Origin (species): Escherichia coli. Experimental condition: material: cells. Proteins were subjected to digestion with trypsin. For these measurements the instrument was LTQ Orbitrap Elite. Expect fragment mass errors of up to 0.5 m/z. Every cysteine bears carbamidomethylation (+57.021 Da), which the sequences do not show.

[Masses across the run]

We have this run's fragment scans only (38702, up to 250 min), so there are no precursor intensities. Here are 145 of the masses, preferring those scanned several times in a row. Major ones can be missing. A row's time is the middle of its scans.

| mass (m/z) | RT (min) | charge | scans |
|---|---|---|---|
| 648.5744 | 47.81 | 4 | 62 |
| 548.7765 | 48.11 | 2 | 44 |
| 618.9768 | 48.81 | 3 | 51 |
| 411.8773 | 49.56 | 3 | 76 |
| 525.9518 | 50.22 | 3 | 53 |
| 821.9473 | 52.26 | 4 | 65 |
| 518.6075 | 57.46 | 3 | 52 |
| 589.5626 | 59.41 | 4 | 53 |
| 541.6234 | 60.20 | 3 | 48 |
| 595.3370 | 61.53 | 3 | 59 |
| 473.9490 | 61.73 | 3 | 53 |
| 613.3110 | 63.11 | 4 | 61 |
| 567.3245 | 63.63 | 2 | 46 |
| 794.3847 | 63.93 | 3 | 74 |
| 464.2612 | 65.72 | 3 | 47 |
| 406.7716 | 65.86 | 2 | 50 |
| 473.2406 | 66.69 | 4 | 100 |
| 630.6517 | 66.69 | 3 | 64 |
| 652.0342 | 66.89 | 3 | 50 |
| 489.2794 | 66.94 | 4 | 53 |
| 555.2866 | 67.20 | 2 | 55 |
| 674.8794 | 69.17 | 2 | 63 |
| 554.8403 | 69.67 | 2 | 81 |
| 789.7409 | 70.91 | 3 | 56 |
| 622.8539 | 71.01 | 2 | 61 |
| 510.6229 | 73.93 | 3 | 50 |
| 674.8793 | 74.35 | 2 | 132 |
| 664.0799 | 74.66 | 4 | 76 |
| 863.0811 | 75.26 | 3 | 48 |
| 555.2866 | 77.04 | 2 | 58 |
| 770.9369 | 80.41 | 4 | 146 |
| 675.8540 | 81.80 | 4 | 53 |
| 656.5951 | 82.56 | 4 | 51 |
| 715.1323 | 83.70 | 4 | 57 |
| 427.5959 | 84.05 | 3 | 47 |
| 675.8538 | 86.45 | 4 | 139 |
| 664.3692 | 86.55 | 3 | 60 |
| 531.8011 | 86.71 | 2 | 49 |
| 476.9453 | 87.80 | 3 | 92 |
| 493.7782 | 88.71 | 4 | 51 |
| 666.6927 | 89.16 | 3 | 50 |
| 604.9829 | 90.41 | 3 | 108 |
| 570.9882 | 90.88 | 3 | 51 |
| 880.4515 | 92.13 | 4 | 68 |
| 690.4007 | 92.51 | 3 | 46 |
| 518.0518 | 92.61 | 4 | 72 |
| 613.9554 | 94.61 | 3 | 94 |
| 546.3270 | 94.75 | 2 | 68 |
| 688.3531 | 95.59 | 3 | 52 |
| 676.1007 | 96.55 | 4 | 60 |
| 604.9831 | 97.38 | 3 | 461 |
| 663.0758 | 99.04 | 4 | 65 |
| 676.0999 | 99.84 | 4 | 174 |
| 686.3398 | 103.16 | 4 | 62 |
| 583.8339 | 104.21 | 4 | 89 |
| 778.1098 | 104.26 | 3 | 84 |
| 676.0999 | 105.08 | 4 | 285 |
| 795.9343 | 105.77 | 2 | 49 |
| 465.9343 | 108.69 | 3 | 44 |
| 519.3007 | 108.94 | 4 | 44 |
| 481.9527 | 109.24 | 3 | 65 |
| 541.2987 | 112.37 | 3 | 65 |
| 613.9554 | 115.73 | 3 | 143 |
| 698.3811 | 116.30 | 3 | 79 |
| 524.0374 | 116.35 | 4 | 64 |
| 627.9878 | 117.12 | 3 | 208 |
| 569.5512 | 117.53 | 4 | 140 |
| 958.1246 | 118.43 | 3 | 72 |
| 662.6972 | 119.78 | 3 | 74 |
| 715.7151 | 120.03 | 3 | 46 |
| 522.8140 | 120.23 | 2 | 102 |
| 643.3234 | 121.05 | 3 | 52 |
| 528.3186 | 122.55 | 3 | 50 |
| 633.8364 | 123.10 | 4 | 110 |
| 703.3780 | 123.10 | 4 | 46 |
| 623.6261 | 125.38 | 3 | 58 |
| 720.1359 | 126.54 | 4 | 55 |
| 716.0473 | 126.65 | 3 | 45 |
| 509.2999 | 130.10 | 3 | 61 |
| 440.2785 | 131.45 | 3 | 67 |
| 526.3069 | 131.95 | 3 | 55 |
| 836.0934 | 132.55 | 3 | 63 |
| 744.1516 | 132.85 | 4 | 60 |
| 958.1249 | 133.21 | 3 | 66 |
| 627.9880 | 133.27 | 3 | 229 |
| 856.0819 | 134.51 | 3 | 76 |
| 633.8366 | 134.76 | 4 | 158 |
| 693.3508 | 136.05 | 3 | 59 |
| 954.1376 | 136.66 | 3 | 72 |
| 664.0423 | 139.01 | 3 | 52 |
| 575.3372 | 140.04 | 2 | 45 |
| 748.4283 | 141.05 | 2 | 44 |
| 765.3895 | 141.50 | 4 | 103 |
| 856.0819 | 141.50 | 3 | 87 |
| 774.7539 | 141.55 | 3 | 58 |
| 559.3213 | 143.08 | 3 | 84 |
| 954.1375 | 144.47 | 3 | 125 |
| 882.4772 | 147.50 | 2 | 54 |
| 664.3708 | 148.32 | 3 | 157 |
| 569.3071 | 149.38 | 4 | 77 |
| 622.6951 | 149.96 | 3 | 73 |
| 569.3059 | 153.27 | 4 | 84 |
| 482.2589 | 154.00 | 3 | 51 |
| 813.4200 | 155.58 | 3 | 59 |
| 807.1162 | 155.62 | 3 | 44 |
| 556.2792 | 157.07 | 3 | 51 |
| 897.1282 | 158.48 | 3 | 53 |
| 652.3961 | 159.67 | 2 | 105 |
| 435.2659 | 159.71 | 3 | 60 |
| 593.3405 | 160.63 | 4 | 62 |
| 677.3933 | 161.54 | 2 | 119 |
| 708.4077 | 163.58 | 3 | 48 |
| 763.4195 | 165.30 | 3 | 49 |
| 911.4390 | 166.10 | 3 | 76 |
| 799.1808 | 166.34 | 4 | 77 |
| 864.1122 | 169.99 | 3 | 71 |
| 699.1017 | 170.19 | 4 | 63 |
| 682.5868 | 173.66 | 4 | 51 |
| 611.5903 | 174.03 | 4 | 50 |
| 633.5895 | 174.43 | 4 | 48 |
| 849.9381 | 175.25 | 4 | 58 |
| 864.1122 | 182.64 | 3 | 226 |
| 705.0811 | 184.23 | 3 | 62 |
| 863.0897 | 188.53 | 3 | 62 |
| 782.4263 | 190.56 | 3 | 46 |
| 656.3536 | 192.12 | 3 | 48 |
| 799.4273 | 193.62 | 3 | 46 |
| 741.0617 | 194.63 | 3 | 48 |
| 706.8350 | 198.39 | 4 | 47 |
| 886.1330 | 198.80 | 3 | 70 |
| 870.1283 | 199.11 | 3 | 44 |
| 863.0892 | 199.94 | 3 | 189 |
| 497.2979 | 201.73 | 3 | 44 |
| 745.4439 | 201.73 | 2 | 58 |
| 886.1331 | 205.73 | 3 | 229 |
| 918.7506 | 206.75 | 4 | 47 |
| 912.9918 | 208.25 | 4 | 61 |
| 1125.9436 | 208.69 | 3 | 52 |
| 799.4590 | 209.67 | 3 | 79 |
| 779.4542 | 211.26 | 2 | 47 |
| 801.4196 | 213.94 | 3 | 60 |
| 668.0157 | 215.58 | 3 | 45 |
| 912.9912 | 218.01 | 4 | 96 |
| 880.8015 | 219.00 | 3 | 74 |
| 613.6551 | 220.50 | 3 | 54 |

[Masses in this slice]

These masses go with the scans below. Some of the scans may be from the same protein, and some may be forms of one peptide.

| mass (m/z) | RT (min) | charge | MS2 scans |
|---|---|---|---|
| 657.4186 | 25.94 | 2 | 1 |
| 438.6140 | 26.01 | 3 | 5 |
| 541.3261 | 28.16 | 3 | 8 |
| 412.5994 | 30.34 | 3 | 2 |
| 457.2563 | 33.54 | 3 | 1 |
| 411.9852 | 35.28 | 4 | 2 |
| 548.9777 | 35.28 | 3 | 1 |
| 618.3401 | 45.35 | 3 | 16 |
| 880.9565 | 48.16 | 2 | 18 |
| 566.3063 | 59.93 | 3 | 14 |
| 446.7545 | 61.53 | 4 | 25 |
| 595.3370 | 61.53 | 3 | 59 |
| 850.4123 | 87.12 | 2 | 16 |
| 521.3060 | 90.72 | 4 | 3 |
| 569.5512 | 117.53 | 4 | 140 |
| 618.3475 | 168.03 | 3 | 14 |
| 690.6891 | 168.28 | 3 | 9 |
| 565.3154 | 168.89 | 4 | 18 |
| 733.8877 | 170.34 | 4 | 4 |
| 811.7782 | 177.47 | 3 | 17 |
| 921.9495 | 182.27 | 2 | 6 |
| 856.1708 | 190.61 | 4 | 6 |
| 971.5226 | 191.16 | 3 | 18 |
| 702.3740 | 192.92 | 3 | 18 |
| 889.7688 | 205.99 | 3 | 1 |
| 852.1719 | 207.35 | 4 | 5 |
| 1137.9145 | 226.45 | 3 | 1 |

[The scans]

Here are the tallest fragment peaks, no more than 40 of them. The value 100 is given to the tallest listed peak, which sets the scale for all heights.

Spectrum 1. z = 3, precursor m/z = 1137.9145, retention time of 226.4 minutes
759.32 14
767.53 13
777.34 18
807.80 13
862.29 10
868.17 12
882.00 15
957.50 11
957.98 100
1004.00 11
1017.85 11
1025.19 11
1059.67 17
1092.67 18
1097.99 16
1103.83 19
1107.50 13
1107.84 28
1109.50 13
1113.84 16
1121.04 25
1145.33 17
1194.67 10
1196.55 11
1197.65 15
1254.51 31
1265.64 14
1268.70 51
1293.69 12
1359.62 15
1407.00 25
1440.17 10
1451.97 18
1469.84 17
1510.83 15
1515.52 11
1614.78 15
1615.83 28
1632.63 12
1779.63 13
Candidate: YPLDAAILFSDILTVPDAMGLGLYFEAGEGPR
P(correct): 60%
Other candidates: none
Peak annotations: y31-H2O(2+) or b15-NH3 (1615.83), y21(2+) (1103.83), y29-H2O(2+) (1510.83), b21(2+) (1109.50), y8 (862.29)

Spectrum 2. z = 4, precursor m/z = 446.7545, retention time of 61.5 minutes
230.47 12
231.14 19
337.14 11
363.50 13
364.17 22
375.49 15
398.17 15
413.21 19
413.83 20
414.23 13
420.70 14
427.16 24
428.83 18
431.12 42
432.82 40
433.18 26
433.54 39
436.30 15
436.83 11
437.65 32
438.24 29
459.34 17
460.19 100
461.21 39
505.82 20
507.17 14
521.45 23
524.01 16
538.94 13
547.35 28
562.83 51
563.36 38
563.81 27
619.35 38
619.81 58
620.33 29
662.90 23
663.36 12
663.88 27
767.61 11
Candidate: AYKHILIAVDLSPESK
P(correct): 90%
Other candidates: none
Peak annotations: y4 (460.19), b11(2+) (619.81), b10(2+) (562.83), y4 13C (461.21), y8(2+) (437.65), y5 (547.35), b12(2+) (662.90)

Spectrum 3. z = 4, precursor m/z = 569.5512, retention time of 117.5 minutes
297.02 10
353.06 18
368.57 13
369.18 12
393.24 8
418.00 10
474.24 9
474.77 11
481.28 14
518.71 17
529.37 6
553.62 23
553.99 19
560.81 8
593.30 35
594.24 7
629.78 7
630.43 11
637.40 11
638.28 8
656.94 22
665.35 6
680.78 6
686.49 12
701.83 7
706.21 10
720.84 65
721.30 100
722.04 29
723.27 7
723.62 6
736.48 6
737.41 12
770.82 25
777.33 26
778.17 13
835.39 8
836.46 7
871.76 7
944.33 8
Candidate: AHLAPFVPGHSVVQIEGM(+15.99)LTR
P(correct): 85%
Other candidates: none
Peak annotations: b14(2+) (721.30), y5 (593.30), b15(2+) (777.33), y14(2+) (770.82), b13(2+) (656.94), b6 (637.40), y7 (835.39), b4 (393.24), b18(2+) (944.33), b18(3+) (629.78), y5 13C (594.24), b7 (736.48)

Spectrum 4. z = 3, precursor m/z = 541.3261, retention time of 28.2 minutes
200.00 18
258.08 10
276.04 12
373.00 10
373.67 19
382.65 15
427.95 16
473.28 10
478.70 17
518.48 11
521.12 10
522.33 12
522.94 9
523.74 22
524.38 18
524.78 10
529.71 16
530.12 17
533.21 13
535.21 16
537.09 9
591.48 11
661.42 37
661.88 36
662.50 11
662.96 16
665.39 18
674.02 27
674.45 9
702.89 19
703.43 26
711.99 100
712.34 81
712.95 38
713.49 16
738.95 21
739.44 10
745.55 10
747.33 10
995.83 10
Candidate: AKTAAALHILVKEEK
P(correct): 99%
Other candidates: none
Peak annotations: y13(2+) (711.99), y12(2+) (661.42), b13(2+) (674.02), b8-H2O(2+) or y6(2+) (373.67), b2 (200.00), b8(2+) (382.65), y4 (533.21), y2 (276.04), y2-H2O or b6(2+) (258.08), y6 (745.55)

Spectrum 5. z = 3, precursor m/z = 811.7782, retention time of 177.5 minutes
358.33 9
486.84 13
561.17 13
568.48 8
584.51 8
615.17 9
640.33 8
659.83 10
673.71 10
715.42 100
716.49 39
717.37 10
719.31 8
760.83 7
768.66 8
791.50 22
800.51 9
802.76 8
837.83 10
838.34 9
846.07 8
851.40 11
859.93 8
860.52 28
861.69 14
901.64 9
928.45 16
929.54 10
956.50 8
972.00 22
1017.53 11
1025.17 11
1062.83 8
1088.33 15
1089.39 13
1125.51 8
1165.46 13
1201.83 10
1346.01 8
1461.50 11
Candidate: LSKELGYLGSLAICNVPGSSLVR
P(correct): 90%
Other candidates: none
Peak annotations: y7 (715.42), y7 13C (716.49), b19-NH3(2+) or b19-H2O(2+) (972.00), b7 (791.50), y9 (928.45), y10 (1088.33), y5 (561.17), b16-NH3(2+) or b16-H2O(2+) (851.40), y9 13C (929.54), y11 (1201.83), b13(2+) (673.71), y7(2+) (358.33), b16(2+) (859.93), y22-NH3(3+) (768.66)

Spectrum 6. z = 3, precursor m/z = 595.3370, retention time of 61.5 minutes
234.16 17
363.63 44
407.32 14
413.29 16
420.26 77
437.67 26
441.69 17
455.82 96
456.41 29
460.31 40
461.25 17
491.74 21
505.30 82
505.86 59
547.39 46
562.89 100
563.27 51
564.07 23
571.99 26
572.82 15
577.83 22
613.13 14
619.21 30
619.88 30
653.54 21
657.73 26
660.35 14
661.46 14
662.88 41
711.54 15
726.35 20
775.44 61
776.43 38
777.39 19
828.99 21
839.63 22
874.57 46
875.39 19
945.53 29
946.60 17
The same neutral mass as scan 2, in a different charge state and at about the same time. Shared peaks include that scan's b10(2+), b12(2+), y4 and y5.
Candidate: AYKHILIAVDLSPESK
P(correct): 99%
Other candidates: none
Peak annotations: b10(2+) (562.89), b8(2+) (455.82), b9(2+) (505.30), b7(2+) (420.26), y7 (775.44), y8 (874.57), y5 (547.39), b12(2+) (662.88), y4 (460.31), y7 13C (776.43), y9 (945.53), y15(3+) (571.99), b7 (839.63), y8 13C (875.39), y9 13C (946.60), y4 13C (461.25), y2 (234.16), y13(2+) or b13(2+) (711.54), y6 (660.35)

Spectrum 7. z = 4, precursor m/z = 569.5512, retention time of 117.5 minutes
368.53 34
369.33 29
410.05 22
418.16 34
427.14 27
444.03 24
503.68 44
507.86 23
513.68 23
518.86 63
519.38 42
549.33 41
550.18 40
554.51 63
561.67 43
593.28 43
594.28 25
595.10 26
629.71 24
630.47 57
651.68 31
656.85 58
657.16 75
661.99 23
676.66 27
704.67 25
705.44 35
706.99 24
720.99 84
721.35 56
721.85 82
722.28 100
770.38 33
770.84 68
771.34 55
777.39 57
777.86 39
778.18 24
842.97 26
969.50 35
Same precursor as scan 3 and at about the same time. The peaks in common include that scan's b13(2+), b14(2+), b15(2+), b18(3+), y5 and y14(2+).
Candidate: AHLAPFVPGHSVVQIEGM(+15.99)LTR
P(correct): 75%
Other candidates: none
Peak annotations: y6 (722.28), b14(2+) (720.99), b13(2+) (657.16), y14(2+) (770.84), b15(3+) (518.86), b15(2+) (777.39), y5 (593.28), b18(3+) (629.71)

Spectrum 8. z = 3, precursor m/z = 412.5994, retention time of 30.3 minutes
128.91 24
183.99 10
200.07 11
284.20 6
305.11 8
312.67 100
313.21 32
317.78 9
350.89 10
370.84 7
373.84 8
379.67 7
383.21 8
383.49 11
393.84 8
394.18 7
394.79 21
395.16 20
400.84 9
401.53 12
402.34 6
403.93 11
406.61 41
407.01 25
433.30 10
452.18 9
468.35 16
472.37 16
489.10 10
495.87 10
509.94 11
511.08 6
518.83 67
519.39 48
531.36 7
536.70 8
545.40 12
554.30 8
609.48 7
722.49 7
Relative to scan 4, this peptide measures about 386.18 Da lighter. Recurring here: that scan's b2. Moved by the same mass, divided by the ion's charge: scan 4's y12(2+) to 468.35 (y9(2+) here), y13(2+) to 518.83 (y10(2+) here).
Candidate: AKTAAALHILVK
P(correct): 99%
Other candidates: none
Peak annotations: y9(3+) (312.67), y10(2+) (518.83), parent-H2O(3+) (406.61), y9(2+) (468.35), y4 (472.37), b11(2+) (545.40), b2 (200.07), y10-H2O(2+) (509.94), b10(2+) (495.87), b8-H2O(2+) (373.84), y6 (722.49), y5 (609.48), b3-NH3 (284.20)

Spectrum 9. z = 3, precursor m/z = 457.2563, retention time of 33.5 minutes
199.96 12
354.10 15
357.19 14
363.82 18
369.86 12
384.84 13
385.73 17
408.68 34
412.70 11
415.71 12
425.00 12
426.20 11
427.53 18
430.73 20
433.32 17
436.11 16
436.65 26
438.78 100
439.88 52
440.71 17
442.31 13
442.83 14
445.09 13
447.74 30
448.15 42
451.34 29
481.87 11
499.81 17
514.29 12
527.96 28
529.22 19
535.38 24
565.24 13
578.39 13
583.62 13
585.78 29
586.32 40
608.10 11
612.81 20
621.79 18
Candidate: AGATADLGVSVRPR
P(correct): 99%
Other candidates: none
Peak annotations: y11(2+) (586.32), y10(2+) (535.38), y7(2+) (385.73), y9(2+) (499.81), y8(2+) (442.31), b3 (199.96)

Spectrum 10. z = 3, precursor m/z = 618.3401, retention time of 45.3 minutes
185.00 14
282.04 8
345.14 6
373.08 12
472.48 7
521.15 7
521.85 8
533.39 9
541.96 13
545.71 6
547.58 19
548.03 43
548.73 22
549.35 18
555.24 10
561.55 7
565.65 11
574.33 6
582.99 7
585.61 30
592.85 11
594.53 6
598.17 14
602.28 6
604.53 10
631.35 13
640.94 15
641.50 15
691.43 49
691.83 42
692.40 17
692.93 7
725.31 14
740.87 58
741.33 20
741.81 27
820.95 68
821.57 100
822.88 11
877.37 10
Candidate: VLCVTALGHTVAEAQKR
P(correct): 90%
Other candidates: none
Peak annotations: y15(2+) (820.95), y14(2+) (740.87), y13(2+) (691.43), y16(3+) (585.61), y10(2+) (548.73), y12(2+) (640.94), y5 (631.35), b3 (373.08), y16(2+) (877.37), b5-H2O (555.24), b4 (472.48), a3 (345.14)

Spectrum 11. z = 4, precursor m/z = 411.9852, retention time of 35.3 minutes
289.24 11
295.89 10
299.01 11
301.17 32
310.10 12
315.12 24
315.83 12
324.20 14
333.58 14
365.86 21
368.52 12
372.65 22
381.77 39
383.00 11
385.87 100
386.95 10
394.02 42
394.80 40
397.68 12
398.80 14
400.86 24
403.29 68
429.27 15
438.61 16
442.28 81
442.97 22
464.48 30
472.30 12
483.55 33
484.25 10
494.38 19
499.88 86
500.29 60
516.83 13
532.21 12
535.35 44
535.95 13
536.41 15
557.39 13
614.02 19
Compared with scan 9, this peptide measures about 275.16 Da heavier. The peaks in common include scan 9's y8(2+), y9(2+) and y10(2+).
Candidate: FKAGATADLGVSVRPR
P(correct): 90%
Other candidates: none
Peak annotations: y9(2+) (499.88), y8(2+) (442.28), y10(2+) (535.35), b8(2+) (381.77), b7(2+) (324.20)

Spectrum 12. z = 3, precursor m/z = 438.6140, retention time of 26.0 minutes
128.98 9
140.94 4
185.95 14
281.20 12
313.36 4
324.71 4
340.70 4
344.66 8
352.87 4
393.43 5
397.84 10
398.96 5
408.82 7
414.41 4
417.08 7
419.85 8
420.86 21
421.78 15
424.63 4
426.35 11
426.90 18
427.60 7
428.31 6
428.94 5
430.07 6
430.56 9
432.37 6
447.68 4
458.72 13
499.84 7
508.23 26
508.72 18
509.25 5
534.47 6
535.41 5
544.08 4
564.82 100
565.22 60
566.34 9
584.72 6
Candidate: GKLVTRIQTAVK
P(correct): 90%
Other candidates: none
Peak annotations: y10(2+) (564.82), y9(2+) (508.23), b2 (185.95), y8(2+) (458.72), b3-H2O (281.20), y1-H2O (128.98)

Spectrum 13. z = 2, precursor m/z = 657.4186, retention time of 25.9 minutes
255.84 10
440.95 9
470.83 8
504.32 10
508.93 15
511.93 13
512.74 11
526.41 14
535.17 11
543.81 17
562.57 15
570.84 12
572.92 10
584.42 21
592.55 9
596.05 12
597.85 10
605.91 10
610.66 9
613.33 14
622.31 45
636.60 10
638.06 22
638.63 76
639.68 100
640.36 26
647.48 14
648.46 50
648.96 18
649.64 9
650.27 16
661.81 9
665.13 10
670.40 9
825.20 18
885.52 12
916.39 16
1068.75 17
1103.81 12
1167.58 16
Candidate: GKLVTRIQTAVK
P(correct): 85%
Other candidates: none
Peak annotations: parent-H2O(2+) (648.46), b11(2+) (584.42), b11 (1167.58), y8 (916.39)

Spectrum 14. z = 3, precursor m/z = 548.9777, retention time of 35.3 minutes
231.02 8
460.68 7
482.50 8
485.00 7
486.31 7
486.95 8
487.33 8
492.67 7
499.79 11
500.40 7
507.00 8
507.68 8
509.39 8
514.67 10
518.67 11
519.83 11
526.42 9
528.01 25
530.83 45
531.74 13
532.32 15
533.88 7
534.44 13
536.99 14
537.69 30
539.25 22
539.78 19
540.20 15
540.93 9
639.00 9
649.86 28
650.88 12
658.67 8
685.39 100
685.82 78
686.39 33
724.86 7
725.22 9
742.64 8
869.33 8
Candidate: FKAGATADLGVSVRPR
P(correct): 60%
Other candidates: none
Peak annotations: y14(2+) (685.39), y13(2+) (649.86), y9(2+) (499.79), y10-H2O(2+) (526.42), y4-H2O (509.39)

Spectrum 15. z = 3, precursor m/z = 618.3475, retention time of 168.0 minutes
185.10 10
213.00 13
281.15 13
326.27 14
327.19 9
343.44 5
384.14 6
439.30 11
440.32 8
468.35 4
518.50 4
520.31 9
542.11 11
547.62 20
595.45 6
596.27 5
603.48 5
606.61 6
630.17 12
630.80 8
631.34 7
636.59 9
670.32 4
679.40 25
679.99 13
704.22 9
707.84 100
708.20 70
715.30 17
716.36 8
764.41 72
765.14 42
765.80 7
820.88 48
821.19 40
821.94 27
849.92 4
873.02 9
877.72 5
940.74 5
Candidate: KVPVMIHRAILGSM(+15.99)ER
P(correct): 90%
Other candidates: none
Peak annotations: y6 (707.84), y13(2+) (764.41), y7 (821.19), y12(2+) (715.30), b4(2+) (213.00), b11(2+) (630.17), b12(3+) (439.30), b13(3+) (468.35)

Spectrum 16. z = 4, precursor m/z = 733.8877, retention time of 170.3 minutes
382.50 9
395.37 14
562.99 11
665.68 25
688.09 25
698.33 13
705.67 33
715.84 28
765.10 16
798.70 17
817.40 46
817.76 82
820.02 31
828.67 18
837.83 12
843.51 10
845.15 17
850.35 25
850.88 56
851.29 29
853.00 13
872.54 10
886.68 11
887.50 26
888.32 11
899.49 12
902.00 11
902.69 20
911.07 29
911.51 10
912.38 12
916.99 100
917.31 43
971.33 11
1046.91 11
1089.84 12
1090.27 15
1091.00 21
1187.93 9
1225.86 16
Candidate: AIAQVGTISANSDETVGKLIAEAM(+15.99)DKVGK
P(correct): 90%
Other candidates: none
Peak annotations: y27(3+) (916.99), y24(3+) (817.76), y25(3+) (850.88), y22(3+) (765.10), y24(2+) (1225.86), y21(2+) (1090.27), y20(3+) (698.33), y16(2+) (853.00), b10 (912.38), y20(2+) (1046.91)

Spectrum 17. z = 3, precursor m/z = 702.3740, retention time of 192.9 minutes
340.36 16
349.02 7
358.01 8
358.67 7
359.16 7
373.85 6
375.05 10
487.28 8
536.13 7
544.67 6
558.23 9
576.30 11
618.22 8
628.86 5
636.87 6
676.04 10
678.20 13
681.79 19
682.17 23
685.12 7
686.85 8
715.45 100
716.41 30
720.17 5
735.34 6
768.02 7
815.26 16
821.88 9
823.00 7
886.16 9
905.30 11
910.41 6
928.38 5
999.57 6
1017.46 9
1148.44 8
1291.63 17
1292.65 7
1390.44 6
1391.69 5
Candidate: ELGYLGSLAICNVPGSSLVR
P(correct): 90%
Other candidates: none
Peak annotations: y7 (715.45), y7 13C (716.41), b12 (1291.63), b5 (576.30), b5-H2O (558.23), y16(2+) (821.88), b10 (1017.46), y6 (618.22), b13-H2O(2+) (686.85), b12 13C (1292.65), y12(2+) (636.87), b10-H2O (999.57), b14-H2O(2+) (735.34), y10(2+) (544.67), y9 (928.38)

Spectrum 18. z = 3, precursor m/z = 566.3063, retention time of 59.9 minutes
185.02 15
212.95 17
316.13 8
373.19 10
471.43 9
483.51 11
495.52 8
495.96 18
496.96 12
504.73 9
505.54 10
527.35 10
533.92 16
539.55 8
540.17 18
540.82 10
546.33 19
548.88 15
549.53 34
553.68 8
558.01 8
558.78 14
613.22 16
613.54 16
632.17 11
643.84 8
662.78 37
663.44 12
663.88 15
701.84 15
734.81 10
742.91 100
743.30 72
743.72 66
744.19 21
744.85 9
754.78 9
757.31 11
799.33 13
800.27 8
Compared with scan 10, this peptide measures about 156.10 Da lighter. Recurring here: scan 10's b3. Moved by the same mass, divided by the ion's charge: that scan's y13(2+) to 613.22 (y12(2+) here), y14(2+) to 662.78 (y13(2+) here), y15(2+) to 742.91 (y14(2+) here), y16(2+) to 799.33 (y15(2+) here).
Candidate: VLCVTALGHTVAEAQK
P(correct): 90%
Other candidates: none
Peak annotations: y14(2+) (742.91), y13(2+) (662.78), y5 (546.33), b2 (212.95), y12(2+) (613.22), a2 (185.02), y15(2+) (799.33), b7 (757.31), b3 (373.19)

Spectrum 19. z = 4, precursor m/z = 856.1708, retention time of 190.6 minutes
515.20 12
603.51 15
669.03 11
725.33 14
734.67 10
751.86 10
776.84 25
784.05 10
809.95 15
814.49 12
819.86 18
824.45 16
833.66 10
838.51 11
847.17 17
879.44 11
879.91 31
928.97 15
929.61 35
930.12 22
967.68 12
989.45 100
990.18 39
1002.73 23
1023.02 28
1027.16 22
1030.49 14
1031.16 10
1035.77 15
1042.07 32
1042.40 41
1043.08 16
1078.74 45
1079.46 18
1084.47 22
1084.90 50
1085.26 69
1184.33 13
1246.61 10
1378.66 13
Candidate: AVEGTPFECLKDAFVGPTLIAYSM(+15.99)EHPGAAAR
P(correct): 85%
Other candidates: none
Peak annotations: y30(3+) (1084.90), y10 (1042.40), y17(2+) (879.91), y19(2+) (1002.73), y11(2+) (603.51), y18(2+) (928.97), y19(3+) (669.03), y14(2+) (751.86)

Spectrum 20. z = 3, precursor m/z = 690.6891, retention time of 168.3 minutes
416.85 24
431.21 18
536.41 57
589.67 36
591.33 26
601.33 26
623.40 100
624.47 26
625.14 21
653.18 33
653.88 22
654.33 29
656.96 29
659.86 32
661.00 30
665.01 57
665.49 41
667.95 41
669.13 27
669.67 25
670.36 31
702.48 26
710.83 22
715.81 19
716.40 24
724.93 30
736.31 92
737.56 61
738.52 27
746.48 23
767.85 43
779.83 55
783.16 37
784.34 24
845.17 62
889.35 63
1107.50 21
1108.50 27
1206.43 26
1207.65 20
Candidate: VKLFLCCADNLISGNAFK
P(correct): 90%
Other candidates: none
Peak annotations: y6 (623.40), y7 (736.31), b16(2+) (889.35), y5 (536.41), b13(2+) (767.85), b11(2+) (667.95), b5 (601.33), y6 13C (624.47), b9 (1107.50)

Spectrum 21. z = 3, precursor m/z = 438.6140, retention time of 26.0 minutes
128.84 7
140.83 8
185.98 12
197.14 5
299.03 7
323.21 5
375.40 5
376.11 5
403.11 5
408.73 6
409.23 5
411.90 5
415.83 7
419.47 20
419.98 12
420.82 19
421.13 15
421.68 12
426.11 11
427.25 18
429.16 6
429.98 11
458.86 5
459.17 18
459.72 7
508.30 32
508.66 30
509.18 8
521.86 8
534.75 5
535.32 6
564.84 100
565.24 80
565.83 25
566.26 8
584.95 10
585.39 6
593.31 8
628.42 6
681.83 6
The same precursor as scan 12 and at about the same time. Recurring here: that scan's b2, y8(2+), y9(2+) and y10(2+).
Candidate: GKLVTRIQTAVK
P(correct): 99%
Other candidates: none
Peak annotations: y10(2+) (564.84), y9(2+) (508.30), y8(2+) (459.17), y11(3+) (419.98), b2 (185.98), b10(2+) (534.75)

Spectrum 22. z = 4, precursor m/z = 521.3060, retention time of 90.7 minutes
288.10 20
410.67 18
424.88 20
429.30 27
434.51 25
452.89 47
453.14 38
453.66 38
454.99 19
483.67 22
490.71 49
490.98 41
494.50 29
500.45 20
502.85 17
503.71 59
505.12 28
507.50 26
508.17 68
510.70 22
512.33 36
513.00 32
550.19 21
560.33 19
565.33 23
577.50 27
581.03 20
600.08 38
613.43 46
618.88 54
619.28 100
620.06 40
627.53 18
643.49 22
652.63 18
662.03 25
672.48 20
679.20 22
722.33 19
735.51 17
Candidate: VKGVIHWVSAAHALPVEIR
P(correct): 99%
Other candidates: none
Peak annotations: y17(3+) (619.28), b9(2+) or y9(2+) (503.71), b14(3+) (490.71), y5 (613.43), y16(3+) (600.08), b13(3+) (453.14), y18(3+) (662.03), b13(2+) (679.20), b12(2+) (643.49), y2 (288.10), b14(2+) (735.51)

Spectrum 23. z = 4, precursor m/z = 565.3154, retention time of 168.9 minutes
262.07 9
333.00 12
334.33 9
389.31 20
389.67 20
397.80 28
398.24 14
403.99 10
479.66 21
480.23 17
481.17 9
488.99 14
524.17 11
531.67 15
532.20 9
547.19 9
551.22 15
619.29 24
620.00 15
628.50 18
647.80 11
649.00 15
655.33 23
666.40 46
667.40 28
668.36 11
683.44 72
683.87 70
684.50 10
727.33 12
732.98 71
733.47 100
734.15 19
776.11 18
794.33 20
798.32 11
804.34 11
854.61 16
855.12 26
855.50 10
Candidate: LGIKLDKDQLIAGVQDAFADK
P(correct): 90%
Other candidates: none
Peak annotations: b13(2+) (683.44), b14(2+) (732.98), y6 (666.40), y7(2+) (397.80), b11(2+) (619.29), b12(2+) (655.33), y7 (794.33), y4 (480.23), b16(2+) (854.61), y5 (551.22), y3 (333.00), y2 (262.07)

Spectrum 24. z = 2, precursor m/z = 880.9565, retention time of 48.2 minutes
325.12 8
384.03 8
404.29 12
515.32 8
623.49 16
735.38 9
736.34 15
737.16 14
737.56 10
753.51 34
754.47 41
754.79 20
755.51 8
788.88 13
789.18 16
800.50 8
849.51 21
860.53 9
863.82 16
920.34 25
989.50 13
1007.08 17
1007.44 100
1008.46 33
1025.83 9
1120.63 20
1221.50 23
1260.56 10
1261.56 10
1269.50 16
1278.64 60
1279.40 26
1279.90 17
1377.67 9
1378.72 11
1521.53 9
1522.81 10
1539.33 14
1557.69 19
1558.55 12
Candidate: AIAQVGTISANSDETVGK
P(correct): 99%
Other candidates: none
Peak annotations: y10 (1007.44), y13 (1278.64), b8 (754.47), y15(2+) (753.51), y10 13C (1008.46), y9 (920.34), y12 (1221.50), y8 (849.51), y11 (1120.63), b16 (1557.69), b7-H2O (623.49), y16(2+) (789.18), b8-H2O (736.34), y10-H2O (989.50), b16 13C (1558.55), y4 (404.29), y13-NH3 (1261.56), y13-H2O (1260.56), y14 (1377.67), y7 (735.38), b4 (384.03), y5-H2O (515.32)

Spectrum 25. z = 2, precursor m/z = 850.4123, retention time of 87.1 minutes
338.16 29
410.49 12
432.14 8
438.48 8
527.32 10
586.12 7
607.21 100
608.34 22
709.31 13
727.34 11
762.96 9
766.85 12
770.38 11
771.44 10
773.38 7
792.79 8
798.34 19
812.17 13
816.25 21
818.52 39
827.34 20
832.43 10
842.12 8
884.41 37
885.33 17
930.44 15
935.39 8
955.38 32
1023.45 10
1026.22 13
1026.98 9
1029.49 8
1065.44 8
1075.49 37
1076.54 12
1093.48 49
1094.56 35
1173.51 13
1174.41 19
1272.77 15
Candidate: ASLGVVM(+15.99)AAGGYPGDYR
P(correct): 99%
Other candidates: none
Peak annotations: y5 (607.21), b12 (1093.48), y8 (884.41), b12-H2O (1075.49), b12 13C (1094.56), y9 (955.38), y2 (338.16), y5 13C (608.34), b9 (816.25), y7 (827.34), b9-H2O (798.34), y8 13C (885.33), b11 (930.44), y11 (1173.51), b12-H2O 13C (1076.54), b8-H2O (727.34), y6 (770.38), b6 (527.32), parent-NH3(2+) (842.12)

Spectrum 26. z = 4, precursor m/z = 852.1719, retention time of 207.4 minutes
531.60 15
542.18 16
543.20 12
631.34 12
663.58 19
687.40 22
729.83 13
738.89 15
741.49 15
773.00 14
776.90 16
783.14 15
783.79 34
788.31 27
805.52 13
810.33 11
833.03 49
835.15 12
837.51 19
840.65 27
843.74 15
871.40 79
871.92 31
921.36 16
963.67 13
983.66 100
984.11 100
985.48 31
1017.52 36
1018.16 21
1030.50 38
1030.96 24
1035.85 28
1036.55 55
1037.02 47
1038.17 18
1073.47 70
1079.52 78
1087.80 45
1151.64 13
Candidate: AVEGTPFECLKDAFVGPTLIAYSMEHPGAAAR
P(correct): 90%
Other candidates: none
Peak annotations: y27(3+) (983.66), y17(2+) (871.40), y30(3+) (1079.52), b20(2+) (1073.47), y29(3+) (1036.55), b15(2+) (833.03), y21(2+) (1087.80), y20(2+) or b29(3+) (1030.50), b14(2+) (783.79), y13(2+) or y20(3+) (687.40), y19(3+) (663.58), y18(2+) or y9-H2O (921.36), y6 (542.18), y22(2+) (1151.64)

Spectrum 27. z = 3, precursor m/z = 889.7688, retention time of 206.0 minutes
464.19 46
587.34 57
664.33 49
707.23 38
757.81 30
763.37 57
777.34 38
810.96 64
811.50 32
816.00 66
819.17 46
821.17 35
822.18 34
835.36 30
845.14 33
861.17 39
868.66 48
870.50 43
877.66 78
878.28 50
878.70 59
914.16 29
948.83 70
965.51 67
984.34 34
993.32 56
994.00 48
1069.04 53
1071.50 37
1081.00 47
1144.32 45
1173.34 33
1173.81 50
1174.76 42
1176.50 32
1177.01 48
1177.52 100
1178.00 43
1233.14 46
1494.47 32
Candidate: WQEGNEEREM(+15.99)TSPLSLVISAFAR selected as M+1
P(correct): 75%
Other candidates: none
Peak annotations: y7 (763.37), y11(2+) (587.34), y11 (1173.81), y6 (664.33), y21(2+) (1177.01), y4 (464.19), y11 13C (1174.76)

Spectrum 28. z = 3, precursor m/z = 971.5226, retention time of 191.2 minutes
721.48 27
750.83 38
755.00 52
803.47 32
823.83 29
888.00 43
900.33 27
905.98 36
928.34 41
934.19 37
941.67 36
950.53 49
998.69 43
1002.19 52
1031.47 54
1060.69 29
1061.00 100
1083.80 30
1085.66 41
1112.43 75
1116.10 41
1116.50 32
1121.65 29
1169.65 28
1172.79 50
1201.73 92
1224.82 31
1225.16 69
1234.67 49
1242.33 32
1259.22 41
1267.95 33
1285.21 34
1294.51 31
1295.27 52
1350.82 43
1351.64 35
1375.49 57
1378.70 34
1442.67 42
Candidate: LVLADGLIDASAQKPEM(+15.99)IIDAATLTGAAK
P(correct): 90%
Other candidates: none
Peak annotations: y11 (1031.47), y20(2+) (1002.19), y23(2+) (1172.79), y27(2+) (1350.82), y22(2+) (1116.10), b18(2+) (941.67), y9 (803.47), y26(2+) (1294.51), y16(2+) (823.83), b12-H2O (1121.65), y10-H2O (900.33)

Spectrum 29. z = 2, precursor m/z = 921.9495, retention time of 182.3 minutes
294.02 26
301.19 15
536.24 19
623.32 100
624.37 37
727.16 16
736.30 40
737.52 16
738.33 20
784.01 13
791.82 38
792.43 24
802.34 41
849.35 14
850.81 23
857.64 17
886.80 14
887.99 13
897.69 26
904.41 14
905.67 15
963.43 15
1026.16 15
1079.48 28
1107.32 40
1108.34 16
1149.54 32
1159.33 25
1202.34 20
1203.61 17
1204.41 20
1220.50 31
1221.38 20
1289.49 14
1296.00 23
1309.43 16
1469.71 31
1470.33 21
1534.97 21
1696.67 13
Relative to scan 20, this peptide measures about 227.16 Da lighter. Shared peaks include scan 20's y5, y6 and y7.
Candidate: LFLCCADNLISGNAFK
P(correct): 99%
Other candidates: none
Peak annotations: y6 (623.32), b9 (1107.32), y7 (736.30), y14(2+) (791.82), y6 13C (624.37), y11 (1149.54), y13 (1469.71), b10 (1220.50), a9 (1079.48), y2 (294.02), b10-H2O (1202.34), b10 13C (1221.38), y5 (536.24), b10-NH3 (1203.61), b9 13C (1108.34), y12 (1309.43), y9 (963.43), y8 (849.35), b11-H2O (1289.49), b15 (1696.67)

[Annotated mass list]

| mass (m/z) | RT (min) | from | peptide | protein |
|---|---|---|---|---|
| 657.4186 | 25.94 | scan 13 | GKLVTRIQTAVK | skp |
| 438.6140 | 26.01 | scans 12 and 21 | GKLVTRIQTAVK | skp |
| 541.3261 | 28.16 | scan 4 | AKTAAALHILVKEEK | ppiC |
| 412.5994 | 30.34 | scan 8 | AKTAAALHILVK | ppiC |
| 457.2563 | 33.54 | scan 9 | AGATADLGVSVRPR | tsaD |
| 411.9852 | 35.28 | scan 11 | FKAGATADLGVSVRPR | tsaD |
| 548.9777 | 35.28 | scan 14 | FKAGATADLGVSVRPR (uncertain) | tsaD, if the peptide is right |
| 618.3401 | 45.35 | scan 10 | VLCVTALGHTVAEAQKR | purD |
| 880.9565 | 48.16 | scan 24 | AIAQVGTISANSDETVGK | groEL |
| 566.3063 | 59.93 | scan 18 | VLCVTALGHTVAEAQK | purD |
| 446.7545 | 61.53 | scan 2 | AYKHILIAVDLSPESK | uspA |
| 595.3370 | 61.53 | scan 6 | AYKHILIAVDLSPESK | uspA |
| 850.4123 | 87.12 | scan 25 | ASLGVVM(+15.99)AAGGYPGDYR | purD |
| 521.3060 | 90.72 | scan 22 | VKGVIHWVSAAHALPVEIR | glnS |
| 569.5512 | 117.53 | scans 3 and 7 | AHLAPFVPGHSVVQIEGM(+15.99)LTR | gcvP |
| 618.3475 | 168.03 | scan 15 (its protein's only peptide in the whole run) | KVPVMIHRAILGSM(+15.99)ER | thrS (rests on one peptide) |
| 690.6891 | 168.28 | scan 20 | VKLFLCCADNLISGNAFK | pepB |
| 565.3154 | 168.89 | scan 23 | LGIKLDKDQLIAGVQDAFADK | fkpA |
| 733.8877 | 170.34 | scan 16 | AIAQVGTISANSDETVGKLIAEAM(+15.99)DKVGK | groEL |
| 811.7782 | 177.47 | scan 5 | LSKELGYLGSLAICNVPGSSLVR | glmS |
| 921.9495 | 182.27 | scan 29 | LFLCCADNLISGNAFK | pepB |
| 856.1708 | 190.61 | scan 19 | AVEGTPFECLKDAFVGPTLIAYSM(+15.99)EHPGAAAR | rplJ |
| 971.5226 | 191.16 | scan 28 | LVLADGLIDASAQKPEM(+15.99)IIDAATLTGAAK | pepB |
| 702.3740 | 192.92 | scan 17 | ELGYLGSLAICNVPGSSLVR | glmS |
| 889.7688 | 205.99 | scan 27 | WQEGNEEREM(+15.99)TSPLSLVISAFAR selected as M+1 (uncertain) | purL, if the peptide is right |
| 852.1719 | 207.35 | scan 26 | AVEGTPFECLKDAFVGPTLIAYSMEHPGAAAR | rplJ |
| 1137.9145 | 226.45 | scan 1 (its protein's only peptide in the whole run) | YPLDAAILFSDILTVPDAMGLGLYFEAGEGPR (uncertain) | hemE, if the peptide is right (rests on one peptide) |

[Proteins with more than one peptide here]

- Scans 4 and 8: 2 peptides of Peptidyl-prolyl cis-trans isomerase C (ppiC, P0A9L7). These scans cover residues 2-16 of its 93 residues.
- Scans 5 and 17: 2 peptides of Glutamine--fructose-6-phosphate aminotransferase [isomerizing] (glmS, Q8XEG2). These scans cover residues 362-384 of its 609 residues.
- Scans 9 and 11: 2 peptides of tRNA N6-adenosine threonylcarbamoyltransferase (tsaD, Q8XBK3). These scans cover residues 313-328 of its 337 residues. Scan 14 may belong here too.
- Scans 10, 18 and 25: 3 peptides of Phosphoribosylamine--glycine ligase (purD, P15640). These scans cover residues 330-346 and 384-400 of its 429 residues.
- Scans 16 and 24: 2 peptides of Chaperonin GroEL (groEL, P0A6F7). These scans cover residues 143-171 of its 548 residues.
- Scans 20, 28 and 29: 3 peptides of Peptidase B (pepB, P37095). These scans cover residues 241-258 and 282-310 of its 427 residues.